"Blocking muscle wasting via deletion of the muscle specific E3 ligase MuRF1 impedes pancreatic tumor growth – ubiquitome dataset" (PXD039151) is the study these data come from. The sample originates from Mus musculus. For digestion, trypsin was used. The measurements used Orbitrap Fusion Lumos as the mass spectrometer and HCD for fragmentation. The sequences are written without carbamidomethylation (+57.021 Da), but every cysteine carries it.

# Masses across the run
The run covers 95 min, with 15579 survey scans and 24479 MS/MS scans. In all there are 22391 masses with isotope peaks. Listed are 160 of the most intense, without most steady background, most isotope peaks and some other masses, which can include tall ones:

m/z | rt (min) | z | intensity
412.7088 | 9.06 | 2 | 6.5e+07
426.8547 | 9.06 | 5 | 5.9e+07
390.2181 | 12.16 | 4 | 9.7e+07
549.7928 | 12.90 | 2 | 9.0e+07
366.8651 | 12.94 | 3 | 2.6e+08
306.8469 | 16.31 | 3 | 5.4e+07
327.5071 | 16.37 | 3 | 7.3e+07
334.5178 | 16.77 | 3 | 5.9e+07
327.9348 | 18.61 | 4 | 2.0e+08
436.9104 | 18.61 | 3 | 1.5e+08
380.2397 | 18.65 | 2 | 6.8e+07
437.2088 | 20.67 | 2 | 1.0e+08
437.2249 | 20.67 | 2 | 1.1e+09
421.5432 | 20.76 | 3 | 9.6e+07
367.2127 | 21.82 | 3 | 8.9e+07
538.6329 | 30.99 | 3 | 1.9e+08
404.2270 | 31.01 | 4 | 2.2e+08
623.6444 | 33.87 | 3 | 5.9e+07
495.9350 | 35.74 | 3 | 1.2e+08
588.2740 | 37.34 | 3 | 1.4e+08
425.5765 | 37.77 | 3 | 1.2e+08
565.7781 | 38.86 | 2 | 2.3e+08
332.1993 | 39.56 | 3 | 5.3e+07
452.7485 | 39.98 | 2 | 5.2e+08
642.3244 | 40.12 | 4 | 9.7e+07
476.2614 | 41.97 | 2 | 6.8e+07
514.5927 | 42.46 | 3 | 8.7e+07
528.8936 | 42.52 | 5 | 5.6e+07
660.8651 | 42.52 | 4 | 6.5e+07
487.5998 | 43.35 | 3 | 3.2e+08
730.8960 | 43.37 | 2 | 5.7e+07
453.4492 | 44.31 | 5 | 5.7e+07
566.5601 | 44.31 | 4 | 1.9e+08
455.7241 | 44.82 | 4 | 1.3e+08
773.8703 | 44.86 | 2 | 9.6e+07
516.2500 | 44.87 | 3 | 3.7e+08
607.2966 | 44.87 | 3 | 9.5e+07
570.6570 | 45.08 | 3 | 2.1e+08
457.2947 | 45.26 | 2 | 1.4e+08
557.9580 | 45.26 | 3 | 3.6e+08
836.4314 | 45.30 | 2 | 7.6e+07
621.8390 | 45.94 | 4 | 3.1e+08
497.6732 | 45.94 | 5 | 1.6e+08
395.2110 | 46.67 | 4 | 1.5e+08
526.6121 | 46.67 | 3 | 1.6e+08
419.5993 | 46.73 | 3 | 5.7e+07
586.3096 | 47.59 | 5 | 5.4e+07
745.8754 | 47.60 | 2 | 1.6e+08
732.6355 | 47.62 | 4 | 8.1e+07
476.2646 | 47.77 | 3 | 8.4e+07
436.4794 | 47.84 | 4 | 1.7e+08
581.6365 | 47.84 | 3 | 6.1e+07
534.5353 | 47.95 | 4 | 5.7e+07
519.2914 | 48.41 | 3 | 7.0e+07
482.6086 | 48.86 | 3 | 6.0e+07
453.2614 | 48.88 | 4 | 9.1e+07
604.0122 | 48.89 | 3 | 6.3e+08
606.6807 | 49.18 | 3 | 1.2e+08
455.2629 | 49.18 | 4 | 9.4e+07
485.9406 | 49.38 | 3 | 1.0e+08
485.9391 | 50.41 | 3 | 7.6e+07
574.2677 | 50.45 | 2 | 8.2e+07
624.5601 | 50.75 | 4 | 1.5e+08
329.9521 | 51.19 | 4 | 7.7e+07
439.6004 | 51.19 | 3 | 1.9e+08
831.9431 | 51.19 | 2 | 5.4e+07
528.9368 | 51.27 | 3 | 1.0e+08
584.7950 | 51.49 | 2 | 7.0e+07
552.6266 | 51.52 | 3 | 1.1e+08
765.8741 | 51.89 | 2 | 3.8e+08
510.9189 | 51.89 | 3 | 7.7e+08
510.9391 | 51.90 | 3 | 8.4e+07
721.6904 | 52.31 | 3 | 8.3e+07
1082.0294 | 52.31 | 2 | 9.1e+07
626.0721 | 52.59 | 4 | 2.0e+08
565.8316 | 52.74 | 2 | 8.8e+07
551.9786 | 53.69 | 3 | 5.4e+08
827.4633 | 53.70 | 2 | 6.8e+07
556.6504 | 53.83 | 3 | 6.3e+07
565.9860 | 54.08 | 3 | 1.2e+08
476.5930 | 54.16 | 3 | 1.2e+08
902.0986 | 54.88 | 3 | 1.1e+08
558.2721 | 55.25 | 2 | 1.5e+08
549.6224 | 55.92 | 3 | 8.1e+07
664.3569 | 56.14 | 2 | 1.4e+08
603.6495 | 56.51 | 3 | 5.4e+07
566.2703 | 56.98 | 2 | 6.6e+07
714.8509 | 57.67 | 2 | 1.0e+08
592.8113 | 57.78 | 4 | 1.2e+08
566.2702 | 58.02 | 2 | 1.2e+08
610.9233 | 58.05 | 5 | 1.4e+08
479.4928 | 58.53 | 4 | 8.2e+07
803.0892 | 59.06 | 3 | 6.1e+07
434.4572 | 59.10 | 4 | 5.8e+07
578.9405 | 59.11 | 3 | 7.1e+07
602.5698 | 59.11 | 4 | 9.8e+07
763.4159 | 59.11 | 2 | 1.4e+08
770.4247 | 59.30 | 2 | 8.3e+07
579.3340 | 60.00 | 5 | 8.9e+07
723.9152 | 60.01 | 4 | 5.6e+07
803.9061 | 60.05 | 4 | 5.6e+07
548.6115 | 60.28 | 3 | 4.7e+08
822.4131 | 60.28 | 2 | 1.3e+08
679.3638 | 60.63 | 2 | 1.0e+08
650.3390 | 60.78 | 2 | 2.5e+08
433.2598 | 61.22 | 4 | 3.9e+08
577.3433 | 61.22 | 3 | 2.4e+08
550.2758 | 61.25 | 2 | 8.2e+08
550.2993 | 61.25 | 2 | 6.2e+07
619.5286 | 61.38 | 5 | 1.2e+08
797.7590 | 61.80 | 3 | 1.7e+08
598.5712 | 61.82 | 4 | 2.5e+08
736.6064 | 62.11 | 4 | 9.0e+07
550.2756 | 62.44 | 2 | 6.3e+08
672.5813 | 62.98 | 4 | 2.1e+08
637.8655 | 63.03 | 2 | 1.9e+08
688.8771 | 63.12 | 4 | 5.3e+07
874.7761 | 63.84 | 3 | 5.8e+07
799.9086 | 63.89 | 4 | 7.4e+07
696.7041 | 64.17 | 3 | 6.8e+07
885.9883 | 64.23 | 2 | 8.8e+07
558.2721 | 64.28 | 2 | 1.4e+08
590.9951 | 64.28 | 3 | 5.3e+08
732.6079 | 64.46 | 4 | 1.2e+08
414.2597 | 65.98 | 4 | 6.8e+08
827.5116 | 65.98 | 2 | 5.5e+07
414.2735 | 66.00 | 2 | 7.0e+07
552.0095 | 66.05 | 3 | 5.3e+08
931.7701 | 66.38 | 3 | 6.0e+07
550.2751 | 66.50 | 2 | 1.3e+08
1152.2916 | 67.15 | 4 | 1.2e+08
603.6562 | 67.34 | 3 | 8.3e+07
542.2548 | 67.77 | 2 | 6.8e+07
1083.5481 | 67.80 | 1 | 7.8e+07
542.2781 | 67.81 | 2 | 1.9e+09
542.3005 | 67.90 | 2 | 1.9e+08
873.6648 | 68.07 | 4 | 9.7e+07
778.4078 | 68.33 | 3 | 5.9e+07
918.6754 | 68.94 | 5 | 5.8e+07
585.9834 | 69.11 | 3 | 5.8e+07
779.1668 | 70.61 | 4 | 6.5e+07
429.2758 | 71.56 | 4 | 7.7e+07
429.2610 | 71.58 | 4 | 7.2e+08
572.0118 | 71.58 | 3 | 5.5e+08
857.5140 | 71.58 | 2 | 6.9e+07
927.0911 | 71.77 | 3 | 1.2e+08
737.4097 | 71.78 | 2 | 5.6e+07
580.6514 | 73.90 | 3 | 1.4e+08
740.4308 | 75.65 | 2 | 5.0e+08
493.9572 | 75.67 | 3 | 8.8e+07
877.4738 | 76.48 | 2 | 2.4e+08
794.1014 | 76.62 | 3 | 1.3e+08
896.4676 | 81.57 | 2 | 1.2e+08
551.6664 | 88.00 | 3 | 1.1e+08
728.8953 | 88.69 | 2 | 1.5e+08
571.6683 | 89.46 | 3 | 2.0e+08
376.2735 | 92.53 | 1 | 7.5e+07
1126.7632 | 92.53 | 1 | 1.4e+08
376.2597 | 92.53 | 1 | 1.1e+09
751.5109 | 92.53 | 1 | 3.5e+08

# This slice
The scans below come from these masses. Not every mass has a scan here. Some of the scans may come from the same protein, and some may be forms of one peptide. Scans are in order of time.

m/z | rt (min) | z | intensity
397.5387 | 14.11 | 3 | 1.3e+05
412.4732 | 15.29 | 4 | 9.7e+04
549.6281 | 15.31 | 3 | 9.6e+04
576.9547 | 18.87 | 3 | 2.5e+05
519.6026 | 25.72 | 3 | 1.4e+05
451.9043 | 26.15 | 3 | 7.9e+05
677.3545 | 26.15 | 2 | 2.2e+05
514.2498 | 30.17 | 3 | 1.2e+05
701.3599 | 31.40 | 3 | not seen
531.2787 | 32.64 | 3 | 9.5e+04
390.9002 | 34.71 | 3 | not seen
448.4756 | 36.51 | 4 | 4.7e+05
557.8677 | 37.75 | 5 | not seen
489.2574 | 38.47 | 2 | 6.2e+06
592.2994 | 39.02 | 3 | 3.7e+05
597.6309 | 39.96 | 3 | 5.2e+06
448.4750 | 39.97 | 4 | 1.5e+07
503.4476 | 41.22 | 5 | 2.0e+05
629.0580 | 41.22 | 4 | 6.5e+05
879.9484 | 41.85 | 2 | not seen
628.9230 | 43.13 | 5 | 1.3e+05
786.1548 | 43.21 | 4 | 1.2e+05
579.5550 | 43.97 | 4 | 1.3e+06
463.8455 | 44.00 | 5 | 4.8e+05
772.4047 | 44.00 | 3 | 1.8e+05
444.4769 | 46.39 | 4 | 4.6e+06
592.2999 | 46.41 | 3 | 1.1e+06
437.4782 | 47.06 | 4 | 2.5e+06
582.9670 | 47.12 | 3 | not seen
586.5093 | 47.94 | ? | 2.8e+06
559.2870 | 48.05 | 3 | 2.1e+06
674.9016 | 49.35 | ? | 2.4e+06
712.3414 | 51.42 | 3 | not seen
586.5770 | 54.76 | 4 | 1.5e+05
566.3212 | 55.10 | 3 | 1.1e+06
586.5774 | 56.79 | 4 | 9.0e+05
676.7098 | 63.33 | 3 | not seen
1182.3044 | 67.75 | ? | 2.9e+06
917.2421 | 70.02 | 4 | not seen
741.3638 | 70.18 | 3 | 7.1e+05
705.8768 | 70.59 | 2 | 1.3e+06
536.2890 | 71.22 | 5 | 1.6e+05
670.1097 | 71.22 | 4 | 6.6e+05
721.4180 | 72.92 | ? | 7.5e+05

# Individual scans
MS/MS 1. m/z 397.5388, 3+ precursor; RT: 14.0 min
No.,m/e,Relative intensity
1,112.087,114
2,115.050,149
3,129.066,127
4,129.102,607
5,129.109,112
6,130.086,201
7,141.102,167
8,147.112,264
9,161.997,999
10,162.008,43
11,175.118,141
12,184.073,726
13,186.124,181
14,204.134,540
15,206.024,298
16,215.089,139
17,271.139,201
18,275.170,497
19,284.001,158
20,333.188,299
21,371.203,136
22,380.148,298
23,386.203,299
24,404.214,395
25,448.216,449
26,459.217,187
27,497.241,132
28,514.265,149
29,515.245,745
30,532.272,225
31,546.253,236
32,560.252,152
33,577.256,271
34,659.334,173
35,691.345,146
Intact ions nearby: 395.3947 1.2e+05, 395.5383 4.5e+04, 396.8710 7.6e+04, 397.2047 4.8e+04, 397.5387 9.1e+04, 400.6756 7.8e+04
Hits:
1. SK[+114.0429]ESLQEAGK [confident]
Labelled peaks:
ion	m/z
y1	147.112
y2	204.134
y3	275.170
y4	404.214
y5	532.272
b3	459.217
b4	546.253
b5	659.334
y1-H2O	129.102
y1-NH3	130.086
y2-H2O	186.124
y4-H2O	386.203
y5-H2O	514.265
y5-NH3	515.245

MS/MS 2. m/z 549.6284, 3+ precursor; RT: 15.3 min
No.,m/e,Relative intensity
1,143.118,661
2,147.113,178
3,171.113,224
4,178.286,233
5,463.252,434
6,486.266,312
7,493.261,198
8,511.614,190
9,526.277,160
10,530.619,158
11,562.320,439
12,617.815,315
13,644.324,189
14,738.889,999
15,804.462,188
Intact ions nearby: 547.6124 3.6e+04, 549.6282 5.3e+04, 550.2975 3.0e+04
Hits:
1. AVKDTEAQK[+114.0429]VSTQK [fairly confident]
Labelled peaks:
ion	m/z
y1	147.113
y4	463.252
y5	562.320
y6	804.462
y12++	738.889
b2	171.113
b6	644.324
a2	143.118

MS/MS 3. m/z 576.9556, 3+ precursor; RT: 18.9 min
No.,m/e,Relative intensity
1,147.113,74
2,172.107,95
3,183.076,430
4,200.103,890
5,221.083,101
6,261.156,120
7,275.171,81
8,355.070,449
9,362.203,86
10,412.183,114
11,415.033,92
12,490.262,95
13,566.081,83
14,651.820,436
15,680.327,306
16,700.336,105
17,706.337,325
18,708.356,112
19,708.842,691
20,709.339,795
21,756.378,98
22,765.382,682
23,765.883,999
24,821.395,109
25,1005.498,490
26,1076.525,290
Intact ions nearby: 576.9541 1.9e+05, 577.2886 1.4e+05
Hits:
1. AQIGGPEAGK[+114.0429]SEQSGAK [confident]
Labelled peaks:
ion	m/z
y1	147.113
y3	275.171
y4	362.203
y5	490.262
y7	706.337
y9	1005.498
y10	1076.525
y12++	651.820
y13++	680.327
y14++	708.842
y15++	765.382
b2	200.103
y15-H2O++	756.378
b2-NH3	183.076
a2	172.107
y14++ 13C	709.339
y15++ 13C	765.883

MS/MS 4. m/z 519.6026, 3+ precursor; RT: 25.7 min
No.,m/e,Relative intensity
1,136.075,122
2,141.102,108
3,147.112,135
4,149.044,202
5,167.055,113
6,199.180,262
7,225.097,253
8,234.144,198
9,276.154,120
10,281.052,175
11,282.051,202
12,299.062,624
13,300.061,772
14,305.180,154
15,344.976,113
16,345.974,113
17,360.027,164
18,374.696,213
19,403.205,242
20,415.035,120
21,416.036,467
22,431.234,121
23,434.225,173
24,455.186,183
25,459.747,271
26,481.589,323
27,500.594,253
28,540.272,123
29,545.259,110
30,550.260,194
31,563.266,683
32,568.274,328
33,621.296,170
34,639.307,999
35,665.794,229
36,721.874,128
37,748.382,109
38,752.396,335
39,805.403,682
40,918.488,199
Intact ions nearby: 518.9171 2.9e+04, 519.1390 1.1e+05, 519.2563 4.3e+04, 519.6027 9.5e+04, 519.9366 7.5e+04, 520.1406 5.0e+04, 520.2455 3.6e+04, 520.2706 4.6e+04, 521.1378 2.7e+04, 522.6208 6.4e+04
Hits:
1. SHETLAIK[+114.0429]EEASK [confident]
Labelled peaks:
ion	m/z
y1	147.112
y2	234.144
y3	305.180
y4	434.225
y5	563.266
y6	805.403
y6++	403.205
y7	918.488
y7++	459.747
b2	225.097
b4	455.186
b5	568.274
b6	639.307
b7	752.396
y5-H2O	545.259
b5-H2O	550.260
b6-H2O	621.296
a5	540.272

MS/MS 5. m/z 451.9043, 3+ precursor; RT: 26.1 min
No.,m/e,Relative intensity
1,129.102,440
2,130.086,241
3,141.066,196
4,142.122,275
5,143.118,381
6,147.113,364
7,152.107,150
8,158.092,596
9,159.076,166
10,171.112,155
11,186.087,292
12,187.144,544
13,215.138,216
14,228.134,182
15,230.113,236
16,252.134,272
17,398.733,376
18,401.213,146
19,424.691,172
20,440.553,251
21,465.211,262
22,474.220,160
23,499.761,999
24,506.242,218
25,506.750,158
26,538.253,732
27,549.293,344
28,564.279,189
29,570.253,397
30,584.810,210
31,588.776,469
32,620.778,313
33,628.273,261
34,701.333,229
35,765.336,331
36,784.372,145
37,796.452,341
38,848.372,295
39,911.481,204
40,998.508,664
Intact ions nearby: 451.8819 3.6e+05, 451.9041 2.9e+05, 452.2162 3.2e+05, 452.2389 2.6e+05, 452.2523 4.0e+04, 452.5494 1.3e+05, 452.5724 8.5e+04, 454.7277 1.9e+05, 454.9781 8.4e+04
Hits:
1. NAAVSDSGKYTIK [confident]
Labelled peaks:
ion	m/z
y1	147.113
y7	796.452
y7++	398.733
y8	911.481
y9	998.508
y9++	499.761
y10++	549.293
y11++	584.810
b2	186.087
y1-H2O	129.102
y1-NH3	130.086
a2	158.092

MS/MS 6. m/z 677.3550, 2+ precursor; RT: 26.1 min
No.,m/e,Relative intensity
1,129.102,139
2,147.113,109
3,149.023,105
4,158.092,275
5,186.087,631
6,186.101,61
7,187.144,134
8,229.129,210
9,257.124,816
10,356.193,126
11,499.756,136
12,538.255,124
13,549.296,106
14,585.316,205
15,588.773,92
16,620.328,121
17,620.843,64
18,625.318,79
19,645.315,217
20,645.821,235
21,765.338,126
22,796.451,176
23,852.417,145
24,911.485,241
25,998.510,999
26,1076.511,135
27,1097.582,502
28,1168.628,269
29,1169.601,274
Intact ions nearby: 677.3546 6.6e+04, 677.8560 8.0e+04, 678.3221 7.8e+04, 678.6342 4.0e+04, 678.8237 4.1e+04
Same neutral mass as scan 5, in a different charge state and at about the same time. Shared peaks include scan 5's b2, y1, y7, y8, y9, y9++ and y10++.
Hits:
1. NAAVSDSGKYTIK [confident]
Labelled peaks:
ion	m/z
y1	147.113
y7	796.451
y8	911.485
y9	998.510
y9++	499.756
y10	1097.582
y10++	549.296
y11	1168.628
y12++	620.328
b2	186.087
b3	257.124
b4	356.193
y1-H2O	129.102
b11-H2O	1076.511
a2	158.092
a3	229.129

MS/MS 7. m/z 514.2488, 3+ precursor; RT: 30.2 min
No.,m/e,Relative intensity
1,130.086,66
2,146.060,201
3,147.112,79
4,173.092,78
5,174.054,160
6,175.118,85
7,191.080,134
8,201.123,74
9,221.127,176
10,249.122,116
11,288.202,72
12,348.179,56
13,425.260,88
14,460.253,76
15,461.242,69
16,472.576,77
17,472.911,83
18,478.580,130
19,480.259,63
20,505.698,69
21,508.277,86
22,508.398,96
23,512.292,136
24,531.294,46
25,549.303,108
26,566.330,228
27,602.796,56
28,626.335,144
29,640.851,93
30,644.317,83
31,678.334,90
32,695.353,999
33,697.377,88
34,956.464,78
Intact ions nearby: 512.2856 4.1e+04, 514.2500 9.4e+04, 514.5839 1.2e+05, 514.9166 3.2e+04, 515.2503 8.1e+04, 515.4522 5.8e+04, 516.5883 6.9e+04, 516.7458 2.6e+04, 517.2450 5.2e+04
Hits: no reliable match

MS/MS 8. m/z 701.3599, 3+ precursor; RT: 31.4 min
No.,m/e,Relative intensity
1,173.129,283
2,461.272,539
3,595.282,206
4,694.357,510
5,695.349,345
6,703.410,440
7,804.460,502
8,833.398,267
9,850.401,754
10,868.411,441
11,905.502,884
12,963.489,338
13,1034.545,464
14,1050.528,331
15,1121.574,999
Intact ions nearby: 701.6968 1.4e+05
Hits:
1. SIHEQVSSISETTK[+114.0429]SVQK [confident]
Labelled peaks:
ion	m/z
y4	461.272
y5	703.410
y6	804.460
y7	905.502
y8	1034.545
y9	1121.574
b5	595.282
b6	694.357
b8	868.411
b8-H2O	850.401
b9-H2O	963.489
b10-H2O	1050.528
a2	173.129
precursor-H2O+++	695.349

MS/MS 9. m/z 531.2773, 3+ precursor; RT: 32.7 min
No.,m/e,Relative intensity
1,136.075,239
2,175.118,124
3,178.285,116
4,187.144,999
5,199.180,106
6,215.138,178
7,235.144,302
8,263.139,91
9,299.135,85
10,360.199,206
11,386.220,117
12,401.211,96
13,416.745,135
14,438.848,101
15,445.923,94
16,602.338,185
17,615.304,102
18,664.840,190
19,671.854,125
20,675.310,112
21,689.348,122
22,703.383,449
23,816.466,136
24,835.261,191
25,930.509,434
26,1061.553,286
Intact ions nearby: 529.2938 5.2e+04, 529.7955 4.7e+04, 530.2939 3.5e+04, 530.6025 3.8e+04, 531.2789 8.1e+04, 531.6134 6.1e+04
Hits:
1. TLSTQMNITK[+114.0429]GQR [confident]
Labelled peaks:
ion	m/z
y1	175.118
y3	360.199
y4	602.338
y5	703.383
y6	816.466
y7	930.509
y8	1061.553
y11++	689.348
b2	215.138
a2	187.144
internal TK[+114.0429]G	401.211

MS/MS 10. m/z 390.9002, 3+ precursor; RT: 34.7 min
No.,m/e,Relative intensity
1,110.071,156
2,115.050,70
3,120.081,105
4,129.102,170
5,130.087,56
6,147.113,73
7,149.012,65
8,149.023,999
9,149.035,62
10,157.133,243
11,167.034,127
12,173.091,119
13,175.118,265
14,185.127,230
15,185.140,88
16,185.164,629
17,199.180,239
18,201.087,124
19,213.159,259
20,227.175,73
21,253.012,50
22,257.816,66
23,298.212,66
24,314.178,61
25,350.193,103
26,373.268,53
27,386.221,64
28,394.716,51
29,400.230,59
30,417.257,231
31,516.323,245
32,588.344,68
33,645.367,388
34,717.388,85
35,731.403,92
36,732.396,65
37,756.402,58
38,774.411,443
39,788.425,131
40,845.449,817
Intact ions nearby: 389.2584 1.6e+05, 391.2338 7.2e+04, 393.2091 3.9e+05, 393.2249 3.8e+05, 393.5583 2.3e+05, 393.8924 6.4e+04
Hits:
1. VLIAEEVK[+114.0429]R [confident]
Labelled peaks:
ion	m/z
y1	175.118
y2	417.257
y3	516.323
y4	645.367
y5	774.411
y6	845.449
b2	213.159
y2-NH3	400.230
y4-H2O++	314.178
y5-H2O	756.402
a2	185.164
internal IA-CO	157.133
internal AE-CO	173.091
internal IA	185.127
internal LI-CO	199.180
internal AE	201.087
internal LI	227.175
internal LIA	298.212

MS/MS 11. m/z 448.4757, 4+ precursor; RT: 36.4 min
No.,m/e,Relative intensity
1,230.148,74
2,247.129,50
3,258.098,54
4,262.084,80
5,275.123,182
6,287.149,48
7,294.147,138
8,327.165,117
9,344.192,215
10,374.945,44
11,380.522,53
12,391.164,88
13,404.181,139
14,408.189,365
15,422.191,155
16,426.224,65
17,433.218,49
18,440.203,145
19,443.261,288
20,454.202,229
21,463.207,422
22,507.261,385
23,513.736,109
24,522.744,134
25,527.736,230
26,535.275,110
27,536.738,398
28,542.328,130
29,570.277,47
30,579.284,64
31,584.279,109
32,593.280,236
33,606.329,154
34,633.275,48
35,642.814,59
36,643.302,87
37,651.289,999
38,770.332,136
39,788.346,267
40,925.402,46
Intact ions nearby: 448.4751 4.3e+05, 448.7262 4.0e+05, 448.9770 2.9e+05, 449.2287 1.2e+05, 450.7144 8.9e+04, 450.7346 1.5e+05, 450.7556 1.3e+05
Hits:
1. FREW[+31.9898]HHFLVVNM[+15.9949]K [fairly confident]
Labelled peaks:
ion	m/z
y2	294.147
y3	408.189
y4	507.261
y5	606.329
b3	433.218
b4	651.289
b5	788.346
b6	925.402
b6++	463.207
b7++	536.738
b8++	593.280
b9++	642.814
y2-CH4SO	230.148
y3-CH4SO	344.192
y3-NH3	391.164
y4-CH4SO	443.261
y5-CH4SO	542.328
b2-NH3	287.149
b4-H2O	633.275
b5-H2O	770.332
b6-H2O++	454.202
b7-H2O++	527.736
b8-H2O++	584.279
internal HH-CO	247.129
internal NM[+15.9949]	262.084
internal HH	275.123
internal HHF	422.191
internal HHFL	535.275

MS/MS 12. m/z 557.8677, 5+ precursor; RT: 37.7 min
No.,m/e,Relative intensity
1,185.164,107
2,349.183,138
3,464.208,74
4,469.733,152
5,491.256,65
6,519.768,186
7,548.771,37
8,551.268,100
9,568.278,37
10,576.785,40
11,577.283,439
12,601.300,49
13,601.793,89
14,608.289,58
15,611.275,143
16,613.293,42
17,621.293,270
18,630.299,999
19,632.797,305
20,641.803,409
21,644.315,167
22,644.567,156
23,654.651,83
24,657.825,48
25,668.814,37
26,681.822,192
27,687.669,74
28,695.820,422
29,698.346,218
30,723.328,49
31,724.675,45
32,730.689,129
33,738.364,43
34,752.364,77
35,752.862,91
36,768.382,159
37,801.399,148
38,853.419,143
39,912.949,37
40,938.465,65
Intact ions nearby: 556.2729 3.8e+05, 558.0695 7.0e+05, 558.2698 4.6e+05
Hits:
1. RGQTCVVHYTGMLEDGKK[+114.0429]FDSSR [fairly confident]
2. RGQTCVVHYTGMLEDGK[+114.0429]KFDSSR [doubtful]
Positional isomers that this scan does not fully resolve.
Labelled peaks for the first candidate:
ion	m/z
y3	349.183
y4	464.208
y5	611.275
y6	853.419
y7++	491.256
y8++	519.768
y9++	577.283
y10++	641.803
y11++	698.346
b7	801.399
b8	938.465
b8++	469.733
b9++	551.268
b10++	601.793
b11++	630.299
b12++	695.820
b13++	752.364
y9-H2O++	568.278
y10-H2O++	632.797
b11-H2O++	621.293
b13++ 13C	752.862

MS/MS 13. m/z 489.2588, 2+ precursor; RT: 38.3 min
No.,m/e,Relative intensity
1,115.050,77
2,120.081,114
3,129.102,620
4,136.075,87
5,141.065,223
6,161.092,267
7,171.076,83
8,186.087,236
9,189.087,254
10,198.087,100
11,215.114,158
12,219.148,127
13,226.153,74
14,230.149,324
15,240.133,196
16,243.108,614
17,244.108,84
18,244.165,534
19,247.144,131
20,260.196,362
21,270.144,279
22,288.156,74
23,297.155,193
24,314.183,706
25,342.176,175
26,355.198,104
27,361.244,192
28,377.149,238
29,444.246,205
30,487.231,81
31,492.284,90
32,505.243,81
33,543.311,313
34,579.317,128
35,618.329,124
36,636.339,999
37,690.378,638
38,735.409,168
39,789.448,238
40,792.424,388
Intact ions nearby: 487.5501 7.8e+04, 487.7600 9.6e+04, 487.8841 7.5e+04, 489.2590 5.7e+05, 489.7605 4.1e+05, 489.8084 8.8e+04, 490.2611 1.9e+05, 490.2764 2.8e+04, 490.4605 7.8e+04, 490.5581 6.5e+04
Hits:
1. GGAGVGSMTKI [confident]
Labelled peaks:
ion	m/z
y2	260.196
y3	361.244
y4	492.284
y5	579.317
y6	636.339
y7	735.409
y8	792.424
b2	115.050
b3	186.087
b4	243.108
b5	342.176
y6-H2O	618.329
a4	215.114
a5	314.183
internal GSMT	377.149

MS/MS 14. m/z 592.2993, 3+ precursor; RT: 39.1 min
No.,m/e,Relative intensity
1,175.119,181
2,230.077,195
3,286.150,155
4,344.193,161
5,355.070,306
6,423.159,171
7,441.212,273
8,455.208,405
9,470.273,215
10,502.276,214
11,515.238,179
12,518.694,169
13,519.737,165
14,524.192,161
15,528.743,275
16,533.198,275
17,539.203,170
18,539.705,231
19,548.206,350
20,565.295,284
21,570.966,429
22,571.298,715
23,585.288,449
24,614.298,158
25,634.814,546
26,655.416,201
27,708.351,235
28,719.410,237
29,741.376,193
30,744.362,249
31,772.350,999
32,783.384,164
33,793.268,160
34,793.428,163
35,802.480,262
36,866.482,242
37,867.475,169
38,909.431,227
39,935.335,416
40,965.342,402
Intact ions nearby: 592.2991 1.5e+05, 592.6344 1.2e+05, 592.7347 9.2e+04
Relative to scan 11, this peptide measures about 16.00 Da lighter. Moved by the same mass, divided by the ion's charge: that scan's b5 to 772.350, b6++ to 455.208, b7++ to 528.743, b8++ to 585.288, b9++ to 634.814.
Hits:
1. FREW[+15.9949]HHFLVVNM[+15.9949]K [tentative]
2. FREWH[+15.9949]HFLVVNM[+15.9949]K [doubtful]
Positional isomers that this scan does not fully resolve.
Labelled peaks for the first candidate:
ion	m/z
y6	719.410
y7	866.482
y8++	502.276
b5	772.350
b6++	455.208
b7++	528.743
b8++	585.288
b9++	634.814
b11++	741.376
y3-CH4SO	344.193
y6-CH4SO	655.416
y7-CH4SO	802.480
y8-CH4SO++	470.273
b7-H2O++	519.737
a5	744.362
precursor-CH4SO+++	570.966
precursor-CH4SO+++ 13C	571.298

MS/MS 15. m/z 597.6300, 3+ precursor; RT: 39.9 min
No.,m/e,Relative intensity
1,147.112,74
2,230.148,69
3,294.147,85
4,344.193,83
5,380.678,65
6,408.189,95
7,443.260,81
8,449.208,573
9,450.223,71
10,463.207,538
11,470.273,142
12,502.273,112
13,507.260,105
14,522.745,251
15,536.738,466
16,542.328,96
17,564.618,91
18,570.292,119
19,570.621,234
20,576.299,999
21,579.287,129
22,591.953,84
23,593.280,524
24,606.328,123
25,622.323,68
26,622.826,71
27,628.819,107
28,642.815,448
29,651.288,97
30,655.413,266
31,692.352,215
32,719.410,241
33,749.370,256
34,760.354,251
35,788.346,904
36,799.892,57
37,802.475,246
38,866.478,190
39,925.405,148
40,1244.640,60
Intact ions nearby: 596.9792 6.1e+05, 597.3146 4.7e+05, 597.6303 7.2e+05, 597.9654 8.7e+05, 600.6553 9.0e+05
Same neutral mass as scan 11, at another charge, but 3 min later. Recurring here: that scan's b6++, b7++, b8++, b9++, y2, y3, y4 and y5.
Hits:
1. FREW[+31.9898]HHFLVVNM[+15.9949]K [fairly confident]
Labelled peaks:
ion	m/z
y1	147.112
y2	294.147
y3	408.189
y4	507.260
y5	606.328
y6	719.410
y7	866.478
y8++	502.273
b4	651.288
b5	788.346
b6	925.405
b6++	463.207
b7++	536.738
b8++	593.280
b9++	642.815
b10++	692.352
b11++	749.370
y2-CH4SO	230.148
y3-CH4SO	344.193
y4-CH4SO	443.260
y5-CH4SO	542.328
y6-CH4SO	655.413
y7-CH4SO	802.475
y8-CH4SO++	470.273
a5	760.354
precursor-CH4SO+++	576.299
precursor-NH3+++	591.953

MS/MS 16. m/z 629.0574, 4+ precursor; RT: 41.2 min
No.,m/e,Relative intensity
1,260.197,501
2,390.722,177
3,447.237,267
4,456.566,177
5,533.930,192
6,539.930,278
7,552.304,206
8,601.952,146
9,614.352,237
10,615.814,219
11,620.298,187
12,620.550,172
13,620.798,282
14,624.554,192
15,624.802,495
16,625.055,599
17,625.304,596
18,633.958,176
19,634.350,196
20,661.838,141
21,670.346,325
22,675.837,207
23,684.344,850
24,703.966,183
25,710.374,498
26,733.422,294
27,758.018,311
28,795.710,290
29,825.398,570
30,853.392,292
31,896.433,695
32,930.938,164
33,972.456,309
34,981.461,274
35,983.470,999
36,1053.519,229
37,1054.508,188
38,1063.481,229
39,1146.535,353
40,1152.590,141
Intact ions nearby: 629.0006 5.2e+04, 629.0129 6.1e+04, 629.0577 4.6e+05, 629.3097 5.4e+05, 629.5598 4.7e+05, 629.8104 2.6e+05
Hits:
1. KLKEN[+0.9840]GHFQFHYSADGTYELK [fairly confident]
Labelled peaks:
ion	m/z
y2	260.197
y4	552.304
y6	710.374
y7	825.398
y8	896.433
y9	983.470
y10	1146.535
y14++	853.392
y16+++	633.958
y19+++	758.018
y20+++	795.710
b5	614.352
b10++	615.814
b11++	684.344
b11+++	456.566
b13+++	539.930
b15+++	601.952
b16++	930.938
b17++	981.461
y18-H2O++	1063.481
b11-NH3++	675.837
b17-H2O++	972.456
precursor-H2O++++	624.554
precursor-NH3++++	624.802
precursor-NH3++++ 13C	625.055
precursor-NH3++++ 13C2	625.304

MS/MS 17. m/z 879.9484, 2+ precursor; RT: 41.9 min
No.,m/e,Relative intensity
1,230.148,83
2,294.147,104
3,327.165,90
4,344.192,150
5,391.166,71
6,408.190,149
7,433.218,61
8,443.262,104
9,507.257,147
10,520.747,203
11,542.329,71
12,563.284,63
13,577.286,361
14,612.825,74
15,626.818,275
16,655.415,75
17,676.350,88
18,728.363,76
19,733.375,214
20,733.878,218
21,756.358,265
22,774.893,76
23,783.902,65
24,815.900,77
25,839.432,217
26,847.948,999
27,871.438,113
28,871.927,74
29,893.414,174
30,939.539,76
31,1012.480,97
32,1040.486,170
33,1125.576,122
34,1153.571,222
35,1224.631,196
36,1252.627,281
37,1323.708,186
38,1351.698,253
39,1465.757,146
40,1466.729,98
Relative to scan 15, this peptide measures about 31.99 Da lighter. The peaks in common include that scan's y2, y3 and y4. Shifted by that mass, divided by the ion's charge: that scan's b5 to 756.358, b6 to 893.414, b7++ to 520.747, b8++ to 577.286, b9++ to 626.818.
Hits:
1. FREWHHFLVVNM[+15.9949]K [confident]
Labelled peaks:
ion	m/z
y2	294.147
y3	408.190
y4	507.257
y11++	728.363
b3	433.218
b5	756.358
b6	893.414
b7	1040.486
b7++	520.747
b8	1153.571
b8++	577.286
b9	1252.627
b9++	626.818
b10	1351.698
b10++	676.350
b11	1465.757
b11++	733.375
y2-CH4SO	230.148
y3-CH4SO	344.192
y3-NH3	391.166
y4-CH4SO	443.262
y5-CH4SO	542.329
y6-CH4SO	655.415
y8-CH4SO	939.539
a8	1125.576
a9	1224.631
a10	1323.708
precursor-CH4SO++	847.948
precursor-NH3++	871.438
b11++ 13C	733.878

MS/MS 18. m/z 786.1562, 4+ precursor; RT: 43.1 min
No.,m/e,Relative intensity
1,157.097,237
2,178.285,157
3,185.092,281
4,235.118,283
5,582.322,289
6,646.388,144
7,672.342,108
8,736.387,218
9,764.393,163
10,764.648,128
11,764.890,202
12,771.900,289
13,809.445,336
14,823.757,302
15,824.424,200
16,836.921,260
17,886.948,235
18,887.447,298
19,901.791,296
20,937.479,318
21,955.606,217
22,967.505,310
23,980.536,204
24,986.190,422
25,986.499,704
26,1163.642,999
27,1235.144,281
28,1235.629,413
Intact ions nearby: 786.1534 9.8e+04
Hits:
1. SPGPVPHPAQGK[+114.0429]TTEAGGGHPSGIYSAIISR via the M+1 peak [fairly confident]
Labelled peaks:
ion	m/z
y6	646.388
y7	809.445
y11	1163.642
y11++	582.322
y15++	736.387
y16++	771.900
y18++	886.948
y19++	937.479
y24++	1235.144
y24+++	823.757
y26+++	901.791
y29+++	986.190
b2	185.092
b7	672.342
a2	157.097
internal PH	235.118
y18++ 13C	887.447

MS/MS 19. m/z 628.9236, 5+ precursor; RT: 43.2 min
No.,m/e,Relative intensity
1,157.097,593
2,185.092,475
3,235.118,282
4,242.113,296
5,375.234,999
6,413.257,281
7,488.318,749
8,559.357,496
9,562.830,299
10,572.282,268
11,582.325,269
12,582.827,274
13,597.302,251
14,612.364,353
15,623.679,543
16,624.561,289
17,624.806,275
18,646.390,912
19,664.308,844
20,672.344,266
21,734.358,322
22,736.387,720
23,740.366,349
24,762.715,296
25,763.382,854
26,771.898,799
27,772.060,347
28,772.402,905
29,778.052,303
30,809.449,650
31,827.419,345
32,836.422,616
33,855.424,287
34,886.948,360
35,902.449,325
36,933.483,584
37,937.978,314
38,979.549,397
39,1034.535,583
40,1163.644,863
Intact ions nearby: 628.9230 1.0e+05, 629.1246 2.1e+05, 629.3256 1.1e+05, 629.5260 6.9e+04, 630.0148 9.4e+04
Hits:
1. SPGPVPHPAQGK[+114.0429]TTEAGGGHPSGIYSAIISR [confident]
Labelled peaks:
ion	m/z
y3	375.234
y4	488.318
y5	559.357
y6	646.390
y7	809.449
y9	979.549
y11	1163.644
y11++	582.325
y15++	736.387
y16++	771.898
y17++	836.422
y18++	886.948
b2	185.092
b3	242.113
b7	672.344
b23+++	740.366
b24+++	778.052
y16-NH3++	763.382
y17-H2O++	827.419
b17-NH3++	855.424
a2	157.097
internal PH	235.118
y11++ 13C	582.827
y16++ 13C	772.402

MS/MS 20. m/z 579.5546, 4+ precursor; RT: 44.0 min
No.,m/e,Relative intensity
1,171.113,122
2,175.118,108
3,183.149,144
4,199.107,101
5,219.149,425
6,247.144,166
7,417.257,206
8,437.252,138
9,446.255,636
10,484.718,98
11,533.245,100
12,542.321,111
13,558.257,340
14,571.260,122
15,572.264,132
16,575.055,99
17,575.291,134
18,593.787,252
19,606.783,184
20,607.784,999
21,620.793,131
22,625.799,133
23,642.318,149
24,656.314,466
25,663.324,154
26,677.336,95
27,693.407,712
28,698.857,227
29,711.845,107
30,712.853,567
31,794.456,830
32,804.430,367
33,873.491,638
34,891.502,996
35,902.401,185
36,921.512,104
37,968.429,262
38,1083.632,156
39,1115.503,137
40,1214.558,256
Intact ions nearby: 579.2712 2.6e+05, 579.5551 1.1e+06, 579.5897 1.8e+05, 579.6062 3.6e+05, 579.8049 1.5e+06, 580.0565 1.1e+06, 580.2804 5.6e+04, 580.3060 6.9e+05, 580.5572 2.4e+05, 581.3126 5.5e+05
Hits:
1. VFGAHKDCEVAPLPTIYK[+114.0429]R [confident]
Labelled peaks:
ion	m/z
y1	175.118
y2	417.257
y4	693.407
y5	794.456
y6	891.502
y6++	446.255
b2	247.144
b10++	572.264
b11	1214.558
b11++	607.784
b12++	656.314
b13++	712.853
y6-H2O	873.491
y6-H2O++	437.252
y8-H2O	1083.632
y8-H2O++	542.321
a2	219.149
precursor-H2O++++	575.055
precursor-NH3++++	575.291
internal VA	171.113
internal PT	199.107

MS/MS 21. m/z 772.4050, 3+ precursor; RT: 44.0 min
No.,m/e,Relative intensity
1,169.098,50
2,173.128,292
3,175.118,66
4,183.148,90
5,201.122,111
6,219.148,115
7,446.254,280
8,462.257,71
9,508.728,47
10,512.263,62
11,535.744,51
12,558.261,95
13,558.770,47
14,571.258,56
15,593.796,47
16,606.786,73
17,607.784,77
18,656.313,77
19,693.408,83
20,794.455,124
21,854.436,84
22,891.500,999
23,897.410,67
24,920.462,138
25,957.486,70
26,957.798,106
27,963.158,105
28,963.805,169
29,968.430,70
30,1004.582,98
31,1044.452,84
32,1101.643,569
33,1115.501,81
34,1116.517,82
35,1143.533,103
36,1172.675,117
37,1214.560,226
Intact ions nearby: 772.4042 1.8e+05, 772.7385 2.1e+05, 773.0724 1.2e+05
The same neutral mass as scan 20, in a different charge state and at about the same time. Shared peaks include that scan's b11, b11++, b12++, y1, y4, y5, y6 and y6++.
Hits:
1. VFGAHKDCEVAPLPTIYK[+114.0429]R [confident]
Labelled peaks:
ion	m/z
y1	175.118
y4	693.408
y5	794.455
y6	891.500
y6++	446.254
y7	1004.582
y8	1101.643
y9	1172.675
b5	512.263
b9	1044.452
b10	1143.533
b11	1214.560
b11++	607.784
b12++	656.313
b8-H2O	897.410
a2	219.148
internal AP	169.098

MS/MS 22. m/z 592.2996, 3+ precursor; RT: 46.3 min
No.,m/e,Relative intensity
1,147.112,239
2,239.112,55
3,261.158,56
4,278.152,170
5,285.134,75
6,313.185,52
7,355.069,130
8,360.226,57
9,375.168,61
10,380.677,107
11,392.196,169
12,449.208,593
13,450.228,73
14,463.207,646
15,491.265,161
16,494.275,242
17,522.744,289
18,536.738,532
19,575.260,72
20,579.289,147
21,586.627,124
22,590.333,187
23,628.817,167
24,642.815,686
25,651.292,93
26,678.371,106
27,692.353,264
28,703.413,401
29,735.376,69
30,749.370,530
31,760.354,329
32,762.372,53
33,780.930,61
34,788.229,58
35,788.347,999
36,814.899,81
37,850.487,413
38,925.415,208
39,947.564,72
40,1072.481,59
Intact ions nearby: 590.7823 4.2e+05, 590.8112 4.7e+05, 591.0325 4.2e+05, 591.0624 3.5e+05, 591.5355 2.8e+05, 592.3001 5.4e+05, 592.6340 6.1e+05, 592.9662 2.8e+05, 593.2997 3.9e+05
Relative to scan 15, this peptide measures about 15.99 Da lighter. Shared peaks include that scan's b5, b6, b6++, b7++, b9++, b10++, b11++ and y1. Shifted by that mass: scan 15's y2 to 278.152, y3 to 392.196, y4 to 491.265, y5 to 590.333, y6 to 703.413.
Hits:
1. FREW[+31.9898]HHFLVVNMK [fairly confident]
Labelled peaks:
ion	m/z
y1	147.112
y2	278.152
y3	392.196
y4	491.265
y5	590.333
y6	703.413
y7	850.487
y8++	494.275
b4	651.292
b5	788.347
b6	925.415
b6++	463.207
b7	1072.481
b7++	536.738
b9++	642.815
b10++	692.353
b11++	749.370
b12++	814.899
y3-NH3	375.168
a5	760.354
precursor-NH3+++	586.627
internal FL	261.158
internal HF	285.134
internal VVN	313.185
internal FLV	360.226

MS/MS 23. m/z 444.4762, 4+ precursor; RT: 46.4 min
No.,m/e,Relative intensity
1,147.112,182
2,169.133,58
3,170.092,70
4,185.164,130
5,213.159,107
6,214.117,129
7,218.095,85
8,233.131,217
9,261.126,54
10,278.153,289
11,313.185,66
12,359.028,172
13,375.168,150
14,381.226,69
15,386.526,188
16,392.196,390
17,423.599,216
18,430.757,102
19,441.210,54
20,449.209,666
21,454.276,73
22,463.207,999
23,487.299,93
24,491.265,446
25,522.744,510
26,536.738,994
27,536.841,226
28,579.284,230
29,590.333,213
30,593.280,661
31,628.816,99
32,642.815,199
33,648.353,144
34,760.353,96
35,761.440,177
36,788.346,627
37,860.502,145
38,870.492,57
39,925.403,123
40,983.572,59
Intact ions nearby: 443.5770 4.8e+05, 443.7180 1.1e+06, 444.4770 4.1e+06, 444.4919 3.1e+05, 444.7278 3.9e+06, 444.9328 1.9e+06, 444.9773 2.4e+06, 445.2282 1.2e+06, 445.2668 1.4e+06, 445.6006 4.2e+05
Same neutral mass as scan 22, at another charge and at about the same time. Recurring here: scan 22's b6++, b7++, b9++, y1, y2, y3, y4 and y5.
Hits:
1. FREW[+31.9898]HHFLVVNMK [fairly confident]
Labelled peaks:
ion	m/z
y1	147.112
y2	278.153
y3	392.196
y4	491.265
y5	590.333
b5	788.346
b6	925.403
b6++	463.207
b7++	536.738
b8++	593.280
b9++	642.815
y2-NH3	261.126
y3-NH3	375.168
a5	760.353
internal LV-CO	185.164
internal LV	213.159
internal VN	214.117
internal VVN	313.185

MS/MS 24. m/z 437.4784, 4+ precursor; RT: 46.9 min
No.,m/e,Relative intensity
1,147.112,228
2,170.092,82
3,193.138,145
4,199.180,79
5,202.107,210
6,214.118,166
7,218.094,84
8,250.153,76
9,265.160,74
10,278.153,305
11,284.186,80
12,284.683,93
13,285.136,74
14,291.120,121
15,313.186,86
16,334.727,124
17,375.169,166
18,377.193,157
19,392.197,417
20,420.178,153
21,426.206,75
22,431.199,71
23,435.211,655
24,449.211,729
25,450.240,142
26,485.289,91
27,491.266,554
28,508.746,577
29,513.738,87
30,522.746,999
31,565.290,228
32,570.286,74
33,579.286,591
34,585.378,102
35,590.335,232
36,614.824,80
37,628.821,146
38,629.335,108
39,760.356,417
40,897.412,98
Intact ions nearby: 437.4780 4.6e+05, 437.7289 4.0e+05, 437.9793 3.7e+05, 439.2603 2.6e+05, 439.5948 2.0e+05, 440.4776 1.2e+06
Against scan 23, this peptide measures about 27.99 Da lighter. Shared peaks include that scan's y1, y2, y3, y4 and y5. Shifted by that mass, divided by the ion's charge: scan 23's b5 to 760.356, b6 to 897.412, b6++ to 449.211, b7++ to 522.746, b8++ to 579.286.
Hits:
1. FREW[+3.9949]HHFLVVNMK [fairly confident]
Labelled peaks:
ion	m/z
y1	147.112
y2	278.153
y3	392.197
y4	491.266
y5	590.335
b5	760.356
b6	897.412
b6++	449.211
b7++	522.746
b8++	579.286
b9++	628.821
y3-NH3	375.169
b7-H2O++	513.738
b8-H2O++	570.286
internal VN	214.118
internal HF	285.136
internal VVN	313.186

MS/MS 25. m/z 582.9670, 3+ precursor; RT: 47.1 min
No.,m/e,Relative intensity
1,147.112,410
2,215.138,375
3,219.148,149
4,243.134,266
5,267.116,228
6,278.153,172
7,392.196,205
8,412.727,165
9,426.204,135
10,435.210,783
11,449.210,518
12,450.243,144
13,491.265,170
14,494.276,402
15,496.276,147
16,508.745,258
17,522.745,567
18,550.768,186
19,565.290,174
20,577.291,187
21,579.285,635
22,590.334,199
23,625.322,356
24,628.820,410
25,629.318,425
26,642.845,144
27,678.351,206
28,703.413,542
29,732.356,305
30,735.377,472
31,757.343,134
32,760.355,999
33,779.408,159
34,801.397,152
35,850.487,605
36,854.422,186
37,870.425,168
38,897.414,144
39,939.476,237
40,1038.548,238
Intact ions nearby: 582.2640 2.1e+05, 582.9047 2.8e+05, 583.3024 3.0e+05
The same neutral mass as scan 24, at another charge and at about the same time. The peaks in common include scan 24's b7++, b8++, b9++, y1, y2, y3, y4 and y5.
Hits:
1. FREW[+3.9949]HHFLVVNMK [fairly confident]
Labelled peaks:
ion	m/z
y1	147.112
y2	278.153
y3	392.196
y4	491.265
y5	590.334
y6	703.413
y7	850.487
y8++	494.276
b5	760.355
b6	897.414
b6++	449.210
b7++	522.745
b8++	579.285
b9++	628.820
b10++	678.351
b11++	735.377
a5	732.356
precursor-NH3+++	577.291
b9++ 13C	629.318

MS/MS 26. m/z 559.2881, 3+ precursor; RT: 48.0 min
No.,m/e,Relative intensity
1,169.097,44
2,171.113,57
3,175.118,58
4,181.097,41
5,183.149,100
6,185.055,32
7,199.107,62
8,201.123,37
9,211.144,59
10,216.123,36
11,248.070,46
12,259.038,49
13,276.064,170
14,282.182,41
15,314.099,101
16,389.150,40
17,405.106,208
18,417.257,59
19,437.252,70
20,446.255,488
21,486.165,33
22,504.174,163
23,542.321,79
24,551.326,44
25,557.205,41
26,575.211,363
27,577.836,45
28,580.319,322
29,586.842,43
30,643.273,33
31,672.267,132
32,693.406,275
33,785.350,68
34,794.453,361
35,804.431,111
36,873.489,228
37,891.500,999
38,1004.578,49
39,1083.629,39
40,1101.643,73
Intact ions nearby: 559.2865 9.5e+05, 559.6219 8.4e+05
Against scan 20, the neutral mass is about 639.35 Da lighter. The peaks in common include that scan's y1, y2, y4, y5, y6 and y6++. Moved by the same mass: scan 20's b11 to 575.211 (b5 here).
Hits:
1. DCEVAPLPTIYK[+114.0429]R [confident]
Labelled peaks:
ion	m/z
y1	175.118
y2	417.257
y3	580.319
y4	693.406
y5	794.453
y6	891.500
y6++	446.255
y7	1004.578
y8	1101.643
y8++	551.326
y9++	586.842
b2	276.064
b3	405.106
b4	504.174
b5	575.211
b6	672.267
b7	785.350
y6-H2O	873.489
y6-H2O++	437.252
y8-H2O	1083.629
y8-H2O++	542.321
y9-H2O++	577.836
b4-H2O	486.165
b5-H2O	557.205
a2	248.070
internal AP	169.097
internal VA	171.113
internal PT-H2O	181.097
internal PL-CO	183.149
internal PT	199.107
internal PL	211.144
internal APL	282.182
internal CEV	389.150

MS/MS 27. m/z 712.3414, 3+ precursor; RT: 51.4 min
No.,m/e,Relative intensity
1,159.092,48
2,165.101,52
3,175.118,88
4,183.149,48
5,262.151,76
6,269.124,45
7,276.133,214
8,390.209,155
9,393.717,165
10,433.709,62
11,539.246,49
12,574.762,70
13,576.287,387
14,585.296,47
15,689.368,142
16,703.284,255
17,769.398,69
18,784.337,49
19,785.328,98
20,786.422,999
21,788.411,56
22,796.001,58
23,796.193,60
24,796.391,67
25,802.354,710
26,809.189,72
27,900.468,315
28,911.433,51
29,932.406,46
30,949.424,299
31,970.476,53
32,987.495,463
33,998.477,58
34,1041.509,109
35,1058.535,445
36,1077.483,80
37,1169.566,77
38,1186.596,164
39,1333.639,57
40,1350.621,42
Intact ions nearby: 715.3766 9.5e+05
Hits:
1. K[+114.0429]CANDVFQASNPLWQSR [confident]
Labelled peaks:
ion	m/z
y1	175.118
y2	262.151
y3	390.209
y4	576.287
y5	689.368
y6	786.422
y6++	393.717
y7	900.468
y8	987.495
y9	1058.535
y10	1186.596
y11	1333.639
b5	703.284
b6	802.354
b7	949.424
b8	1077.483
b8++	539.246
b9++	574.762
y6-NH3	769.398
y8-NH3	970.476
y9-NH3	1041.509
y10-NH3	1169.566
y10-NH3++	585.296
b6-H2O	784.337
b6-NH3	785.328
b7-NH3	932.406
internal FQ	276.133
imm. W	159.092

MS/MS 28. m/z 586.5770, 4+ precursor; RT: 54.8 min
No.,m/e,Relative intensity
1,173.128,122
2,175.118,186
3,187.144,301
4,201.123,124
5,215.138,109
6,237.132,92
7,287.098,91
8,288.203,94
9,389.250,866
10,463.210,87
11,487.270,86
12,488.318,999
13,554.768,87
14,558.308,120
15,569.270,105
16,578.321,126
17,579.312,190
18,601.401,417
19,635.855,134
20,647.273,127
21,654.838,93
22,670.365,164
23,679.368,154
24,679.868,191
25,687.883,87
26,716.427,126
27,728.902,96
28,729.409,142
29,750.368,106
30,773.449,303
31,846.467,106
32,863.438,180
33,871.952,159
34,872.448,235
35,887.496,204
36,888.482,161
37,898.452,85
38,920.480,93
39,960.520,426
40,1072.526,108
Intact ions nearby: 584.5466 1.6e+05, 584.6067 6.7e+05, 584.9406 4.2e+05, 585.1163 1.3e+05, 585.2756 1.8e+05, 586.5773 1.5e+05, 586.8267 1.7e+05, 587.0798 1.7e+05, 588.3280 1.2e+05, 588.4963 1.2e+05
Hits:
1. KVAGMAKPNM[+15.9949]IISVNGDLVTIR [confident]
Labelled peaks:
ion	m/z
y1	175.118
y2	288.203
y3	389.250
y4	488.318
y5	601.401
y6	716.427
y7	773.449
y8	887.496
b5	487.270
b6	558.308
b11++	579.312
b12++	635.855
b13++	679.368
b14++	728.902
b17++	871.952
b13-H2O++	670.365
b17-NH3++	863.438
internal IS-CO	173.128
internal TI-CO	187.144
internal IS	201.123
internal TI	215.138
internal NGD	287.098
b13++ 13C	679.868
b14++ 13C	729.409
b17++ 13C	872.448

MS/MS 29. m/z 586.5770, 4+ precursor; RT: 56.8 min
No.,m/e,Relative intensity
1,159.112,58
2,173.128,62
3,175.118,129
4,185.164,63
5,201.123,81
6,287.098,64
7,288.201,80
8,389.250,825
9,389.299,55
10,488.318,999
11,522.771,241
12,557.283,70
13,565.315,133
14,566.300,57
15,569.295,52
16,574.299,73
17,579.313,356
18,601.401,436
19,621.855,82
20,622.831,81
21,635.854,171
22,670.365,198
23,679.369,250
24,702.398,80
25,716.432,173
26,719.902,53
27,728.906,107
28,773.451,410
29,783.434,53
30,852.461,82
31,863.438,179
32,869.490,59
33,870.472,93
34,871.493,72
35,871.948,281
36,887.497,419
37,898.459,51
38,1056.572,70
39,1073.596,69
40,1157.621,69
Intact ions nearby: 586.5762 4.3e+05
The same precursor as scan 28, but 2 min later. A modification may sit on another residue here, which would move the fragments between the two sites. The peaks in common include scan 28's y1, y2, y3, y4, y5, y6, y7 and y8.
Hits:
1. KVAGM[+15.9949]AKPNMIISVNGDLVTIR [confident]
Labelled peaks:
ion	m/z
y1	175.118
y2	288.201
y3	389.250
y4	488.318
y5	601.401
y6	716.432
y7	773.451
y8	887.497
y10	1073.596
b6	574.299
b7	702.398
b10++	522.771
b11	1157.621
b11++	579.313
b12++	635.854
b13++	679.369
b14++	728.906
b17++	871.948
y8-H2O	869.490
y8-NH3	870.472
y10-NH3	1056.572
b6-NH3	557.283
b13-H2O++	670.365
b14-H2O++	719.902
b17-NH3++	863.438
internal IS-CO	173.128
internal IS	201.123
internal NGD	287.098

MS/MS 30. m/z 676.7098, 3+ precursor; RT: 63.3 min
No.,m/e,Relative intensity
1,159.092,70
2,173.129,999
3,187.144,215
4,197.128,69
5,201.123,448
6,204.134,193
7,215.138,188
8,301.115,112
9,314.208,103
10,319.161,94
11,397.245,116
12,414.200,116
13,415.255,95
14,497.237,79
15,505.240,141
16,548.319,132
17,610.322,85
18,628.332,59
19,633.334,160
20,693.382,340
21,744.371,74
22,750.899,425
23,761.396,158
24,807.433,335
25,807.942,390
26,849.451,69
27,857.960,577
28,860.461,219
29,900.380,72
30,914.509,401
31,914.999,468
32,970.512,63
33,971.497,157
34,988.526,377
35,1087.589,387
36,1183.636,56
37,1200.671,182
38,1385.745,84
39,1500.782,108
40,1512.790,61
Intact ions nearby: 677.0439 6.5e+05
Hits:
1. SIITLDGGALVQVQKWDGK [confident]
Labelled peaks:
ion	m/z
y2	204.134
y3	319.161
y4	505.240
y5	633.334
y6	761.396
y7	860.461
y8	988.526
y9	1087.589
y10	1200.671
y13	1385.745
y13++	693.382
y14	1500.782
y14++	750.899
y15++	807.433
y16++	857.960
y17++	914.509
b2	201.123
b3	314.208
b4	415.255
y6-NH3	744.371
y8-H2O	970.512
y8-NH3	971.497
y10-NH3	1183.636
y16-NH3++	849.451
b4-H2O	397.245
a2	173.129
internal IT-CO	187.144
internal IT-H2O	197.128
internal IT	215.138
internal DGGA	301.115
imm. W	159.092
y15++ 13C	807.942

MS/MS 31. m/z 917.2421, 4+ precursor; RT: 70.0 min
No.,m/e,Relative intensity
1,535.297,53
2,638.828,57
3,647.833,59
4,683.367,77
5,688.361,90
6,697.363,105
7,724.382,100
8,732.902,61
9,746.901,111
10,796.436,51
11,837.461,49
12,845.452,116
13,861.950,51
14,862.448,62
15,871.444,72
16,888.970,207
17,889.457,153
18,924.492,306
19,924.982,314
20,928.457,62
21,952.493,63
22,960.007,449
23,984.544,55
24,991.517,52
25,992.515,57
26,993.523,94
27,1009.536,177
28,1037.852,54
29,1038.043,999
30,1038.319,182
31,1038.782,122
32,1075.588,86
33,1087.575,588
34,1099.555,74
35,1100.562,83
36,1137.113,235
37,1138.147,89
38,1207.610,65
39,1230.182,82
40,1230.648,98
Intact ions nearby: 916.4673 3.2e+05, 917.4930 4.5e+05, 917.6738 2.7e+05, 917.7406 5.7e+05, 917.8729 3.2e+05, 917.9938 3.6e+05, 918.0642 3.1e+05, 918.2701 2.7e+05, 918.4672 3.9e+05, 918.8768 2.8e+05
Hits:
1. SALEAAHKGWGVSVVVGVAASGEEISTRPFQLVTGR [fairly confident]
Labelled peaks:
ion	m/z
y15++	845.452
y16++	888.970
y17++	924.492
y18++	960.007
y19++	1009.536
y20++	1038.043
y21++	1087.575
y22++	1137.113
y24++	1230.182
b12	1207.610
b13++	647.833
b14++	697.363
b15++	746.901
b16++	796.436
b13-H2O++	638.828
b14-H2O++	688.361

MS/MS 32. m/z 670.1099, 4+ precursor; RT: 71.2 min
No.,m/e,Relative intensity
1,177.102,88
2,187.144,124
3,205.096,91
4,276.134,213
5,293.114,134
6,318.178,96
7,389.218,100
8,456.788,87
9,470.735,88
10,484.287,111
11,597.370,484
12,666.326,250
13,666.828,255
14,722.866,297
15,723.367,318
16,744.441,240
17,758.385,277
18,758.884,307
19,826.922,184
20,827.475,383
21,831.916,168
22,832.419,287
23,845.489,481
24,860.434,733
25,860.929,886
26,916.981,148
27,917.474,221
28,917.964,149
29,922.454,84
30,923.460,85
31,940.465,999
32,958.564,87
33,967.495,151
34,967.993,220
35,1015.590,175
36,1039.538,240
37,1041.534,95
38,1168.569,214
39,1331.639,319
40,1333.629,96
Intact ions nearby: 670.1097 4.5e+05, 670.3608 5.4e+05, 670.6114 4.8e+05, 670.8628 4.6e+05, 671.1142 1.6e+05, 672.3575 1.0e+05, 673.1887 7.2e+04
Hits:
1. KLGANLFTIGFAIYEVPKEMHGNK [confident]
Labelled peaks:
ion	m/z
y3	318.178
y8	940.465
y8++	470.735
y9	1039.538
y10	1168.569
y11	1331.639
y11++	666.326
y12++	722.866
y13++	758.385
y14++	831.916
y15++	860.434
y16++	916.981
y17++	967.495
b5	484.287
b6	597.370
b7	744.441
b8	845.489
b9	958.564
b10	1015.590
y8-H2O	922.454
b8-H2O	827.475
internal GF-CO	177.102
internal GF	205.096
internal GFA	276.134
internal YE	293.114
internal IGFA	389.218
y11++ 13C	666.828
y12++ 13C	723.367
y13++ 13C	758.884
y14++ 13C	832.419
y15++ 13C	860.929
y8-H2O 13C	923.460
y17++ 13C	967.993

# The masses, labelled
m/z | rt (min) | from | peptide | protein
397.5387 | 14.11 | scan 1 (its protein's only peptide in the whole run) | SK[+114.0429]ESLQEAGK | Slc16a1 (rests on one peptide)
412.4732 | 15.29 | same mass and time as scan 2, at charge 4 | AVKDTEAQK[+114.0429]VSTQK | Ttn
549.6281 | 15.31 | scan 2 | AVKDTEAQK[+114.0429]VSTQK | Ttn
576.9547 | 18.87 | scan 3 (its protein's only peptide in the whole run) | AQIGGPEAGK[+114.0429]SEQSGAK | Hspb1 (rests on one peptide)
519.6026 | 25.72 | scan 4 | SHETLAIK[+114.0429]EEASK | Ttn
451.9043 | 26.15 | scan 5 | NAAVSDSGKYTIK | Ttn
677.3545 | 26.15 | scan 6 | NAAVSDSGKYTIK | Ttn
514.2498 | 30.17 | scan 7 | unknown | -
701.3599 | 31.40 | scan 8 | SIHEQVSSISETTK[+114.0429]SVQK | Ttn
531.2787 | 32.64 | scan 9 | TLSTQMNITK[+114.0429]GQR | Ttn
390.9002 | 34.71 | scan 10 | VLIAEEVK[+114.0429]R | Ttn
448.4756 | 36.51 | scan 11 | FREW[+31.9898]HHFLVVNM[+15.9949]K | Pebp1
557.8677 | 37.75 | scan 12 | RGQTCVVHYTGMLEDGKK[+114.0429]FDSSR (site uncertain) | Fkbp1a
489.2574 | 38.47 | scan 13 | GGAGVGSMTKI | Rps19
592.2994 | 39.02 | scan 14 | FREW[+15.9949]HHFLVVNM[+15.9949]K (uncertain) | Pebp1, if the peptide is right
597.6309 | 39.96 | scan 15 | FREW[+31.9898]HHFLVVNM[+15.9949]K | Pebp1
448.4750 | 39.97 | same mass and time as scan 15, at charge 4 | FREW[+31.9898]HHFLVVNM[+15.9949]K | Pebp1
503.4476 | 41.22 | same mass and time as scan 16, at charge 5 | KLKEN[+0.9840]GHFQFHYSADGTYELK | Ttn
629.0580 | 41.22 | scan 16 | KLKEN[+0.9840]GHFQFHYSADGTYELK | Ttn
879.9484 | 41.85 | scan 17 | FREWHHFLVVNM[+15.9949]K | Pebp1
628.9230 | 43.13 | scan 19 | SPGPVPHPAQGK[+114.0429]TTEAGGGHPSGIYSAIISR | Capn3
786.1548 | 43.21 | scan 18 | SPGPVPHPAQGK[+114.0429]TTEAGGGHPSGIYSAIISR via the M+1 peak | Capn3
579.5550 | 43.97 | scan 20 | VFGAHKDCEVAPLPTIYK[+114.0429]R | Trim54
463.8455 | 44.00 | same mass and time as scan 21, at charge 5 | VFGAHKDCEVAPLPTIYK[+114.0429]R | Trim54
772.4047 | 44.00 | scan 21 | VFGAHKDCEVAPLPTIYK[+114.0429]R | Trim54
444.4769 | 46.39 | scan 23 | FREW[+31.9898]HHFLVVNMK | Pebp1
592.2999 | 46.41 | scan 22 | FREW[+31.9898]HHFLVVNMK | Pebp1
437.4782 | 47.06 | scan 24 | FREW[+3.9949]HHFLVVNMK | Pebp1
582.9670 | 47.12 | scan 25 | FREW[+3.9949]HHFLVVNMK | Pebp1
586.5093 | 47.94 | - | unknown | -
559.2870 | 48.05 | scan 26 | DCEVAPLPTIYK[+114.0429]R | Trim54
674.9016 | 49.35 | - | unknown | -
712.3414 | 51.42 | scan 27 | K[+114.0429]CANDVFQASNPLWQSR | Trim54
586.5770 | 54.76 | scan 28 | KVAGMAKPNM[+15.9949]IISVNGDLVTIR | Fabp4
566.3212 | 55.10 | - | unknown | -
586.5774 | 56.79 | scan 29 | KVAGM[+15.9949]AKPNMIISVNGDLVTIR | Fabp4
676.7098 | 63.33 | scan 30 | SIITLDGGALVQVQKWDGK | Fabp4
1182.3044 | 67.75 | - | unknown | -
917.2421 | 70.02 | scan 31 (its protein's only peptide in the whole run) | SALEAAHKGWGVSVVVGVAASGEEISTRPFQLVTGR | Adh5 (rests on one peptide)
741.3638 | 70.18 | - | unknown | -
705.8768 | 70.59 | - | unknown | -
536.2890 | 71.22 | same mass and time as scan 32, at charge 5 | KLGANLFTIGFAIYEVPKEMHGNK | Capn3
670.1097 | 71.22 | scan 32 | KLGANLFTIGFAIYEVPKEMHGNK | Capn3
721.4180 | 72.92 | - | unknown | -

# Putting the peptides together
- Scans 2, 4, 5, 6, 8, 9, 10 and 16: 7 peptides of Titin (Ttn, A2ASS6). These scans cover residues 34546-34566, 34602-34619, 34732-34745, 34778-34799, 34832-34844 and 34984-34996 of its 35213 residues.
- Scans 18, 19 and 32: 2 peptides of Calpain-3 (Capn3, Q64691). These scans cover residues 19-49 and 494-517 of its 821 residues.
- Scans 20, 21, 26 and 27: 3 peptides of Tripartite motif-containing protein 54 (Trim54, Q9ERP3). These scans cover residues 49-65 and 151-169 of its 366 residues.
- Scans 28, 29 and 30: 2 peptides of Fatty acid-binding protein, adipocyte (Fabp4, P04117). These scans cover residues 32-53 and 83-101 of its 132 residues.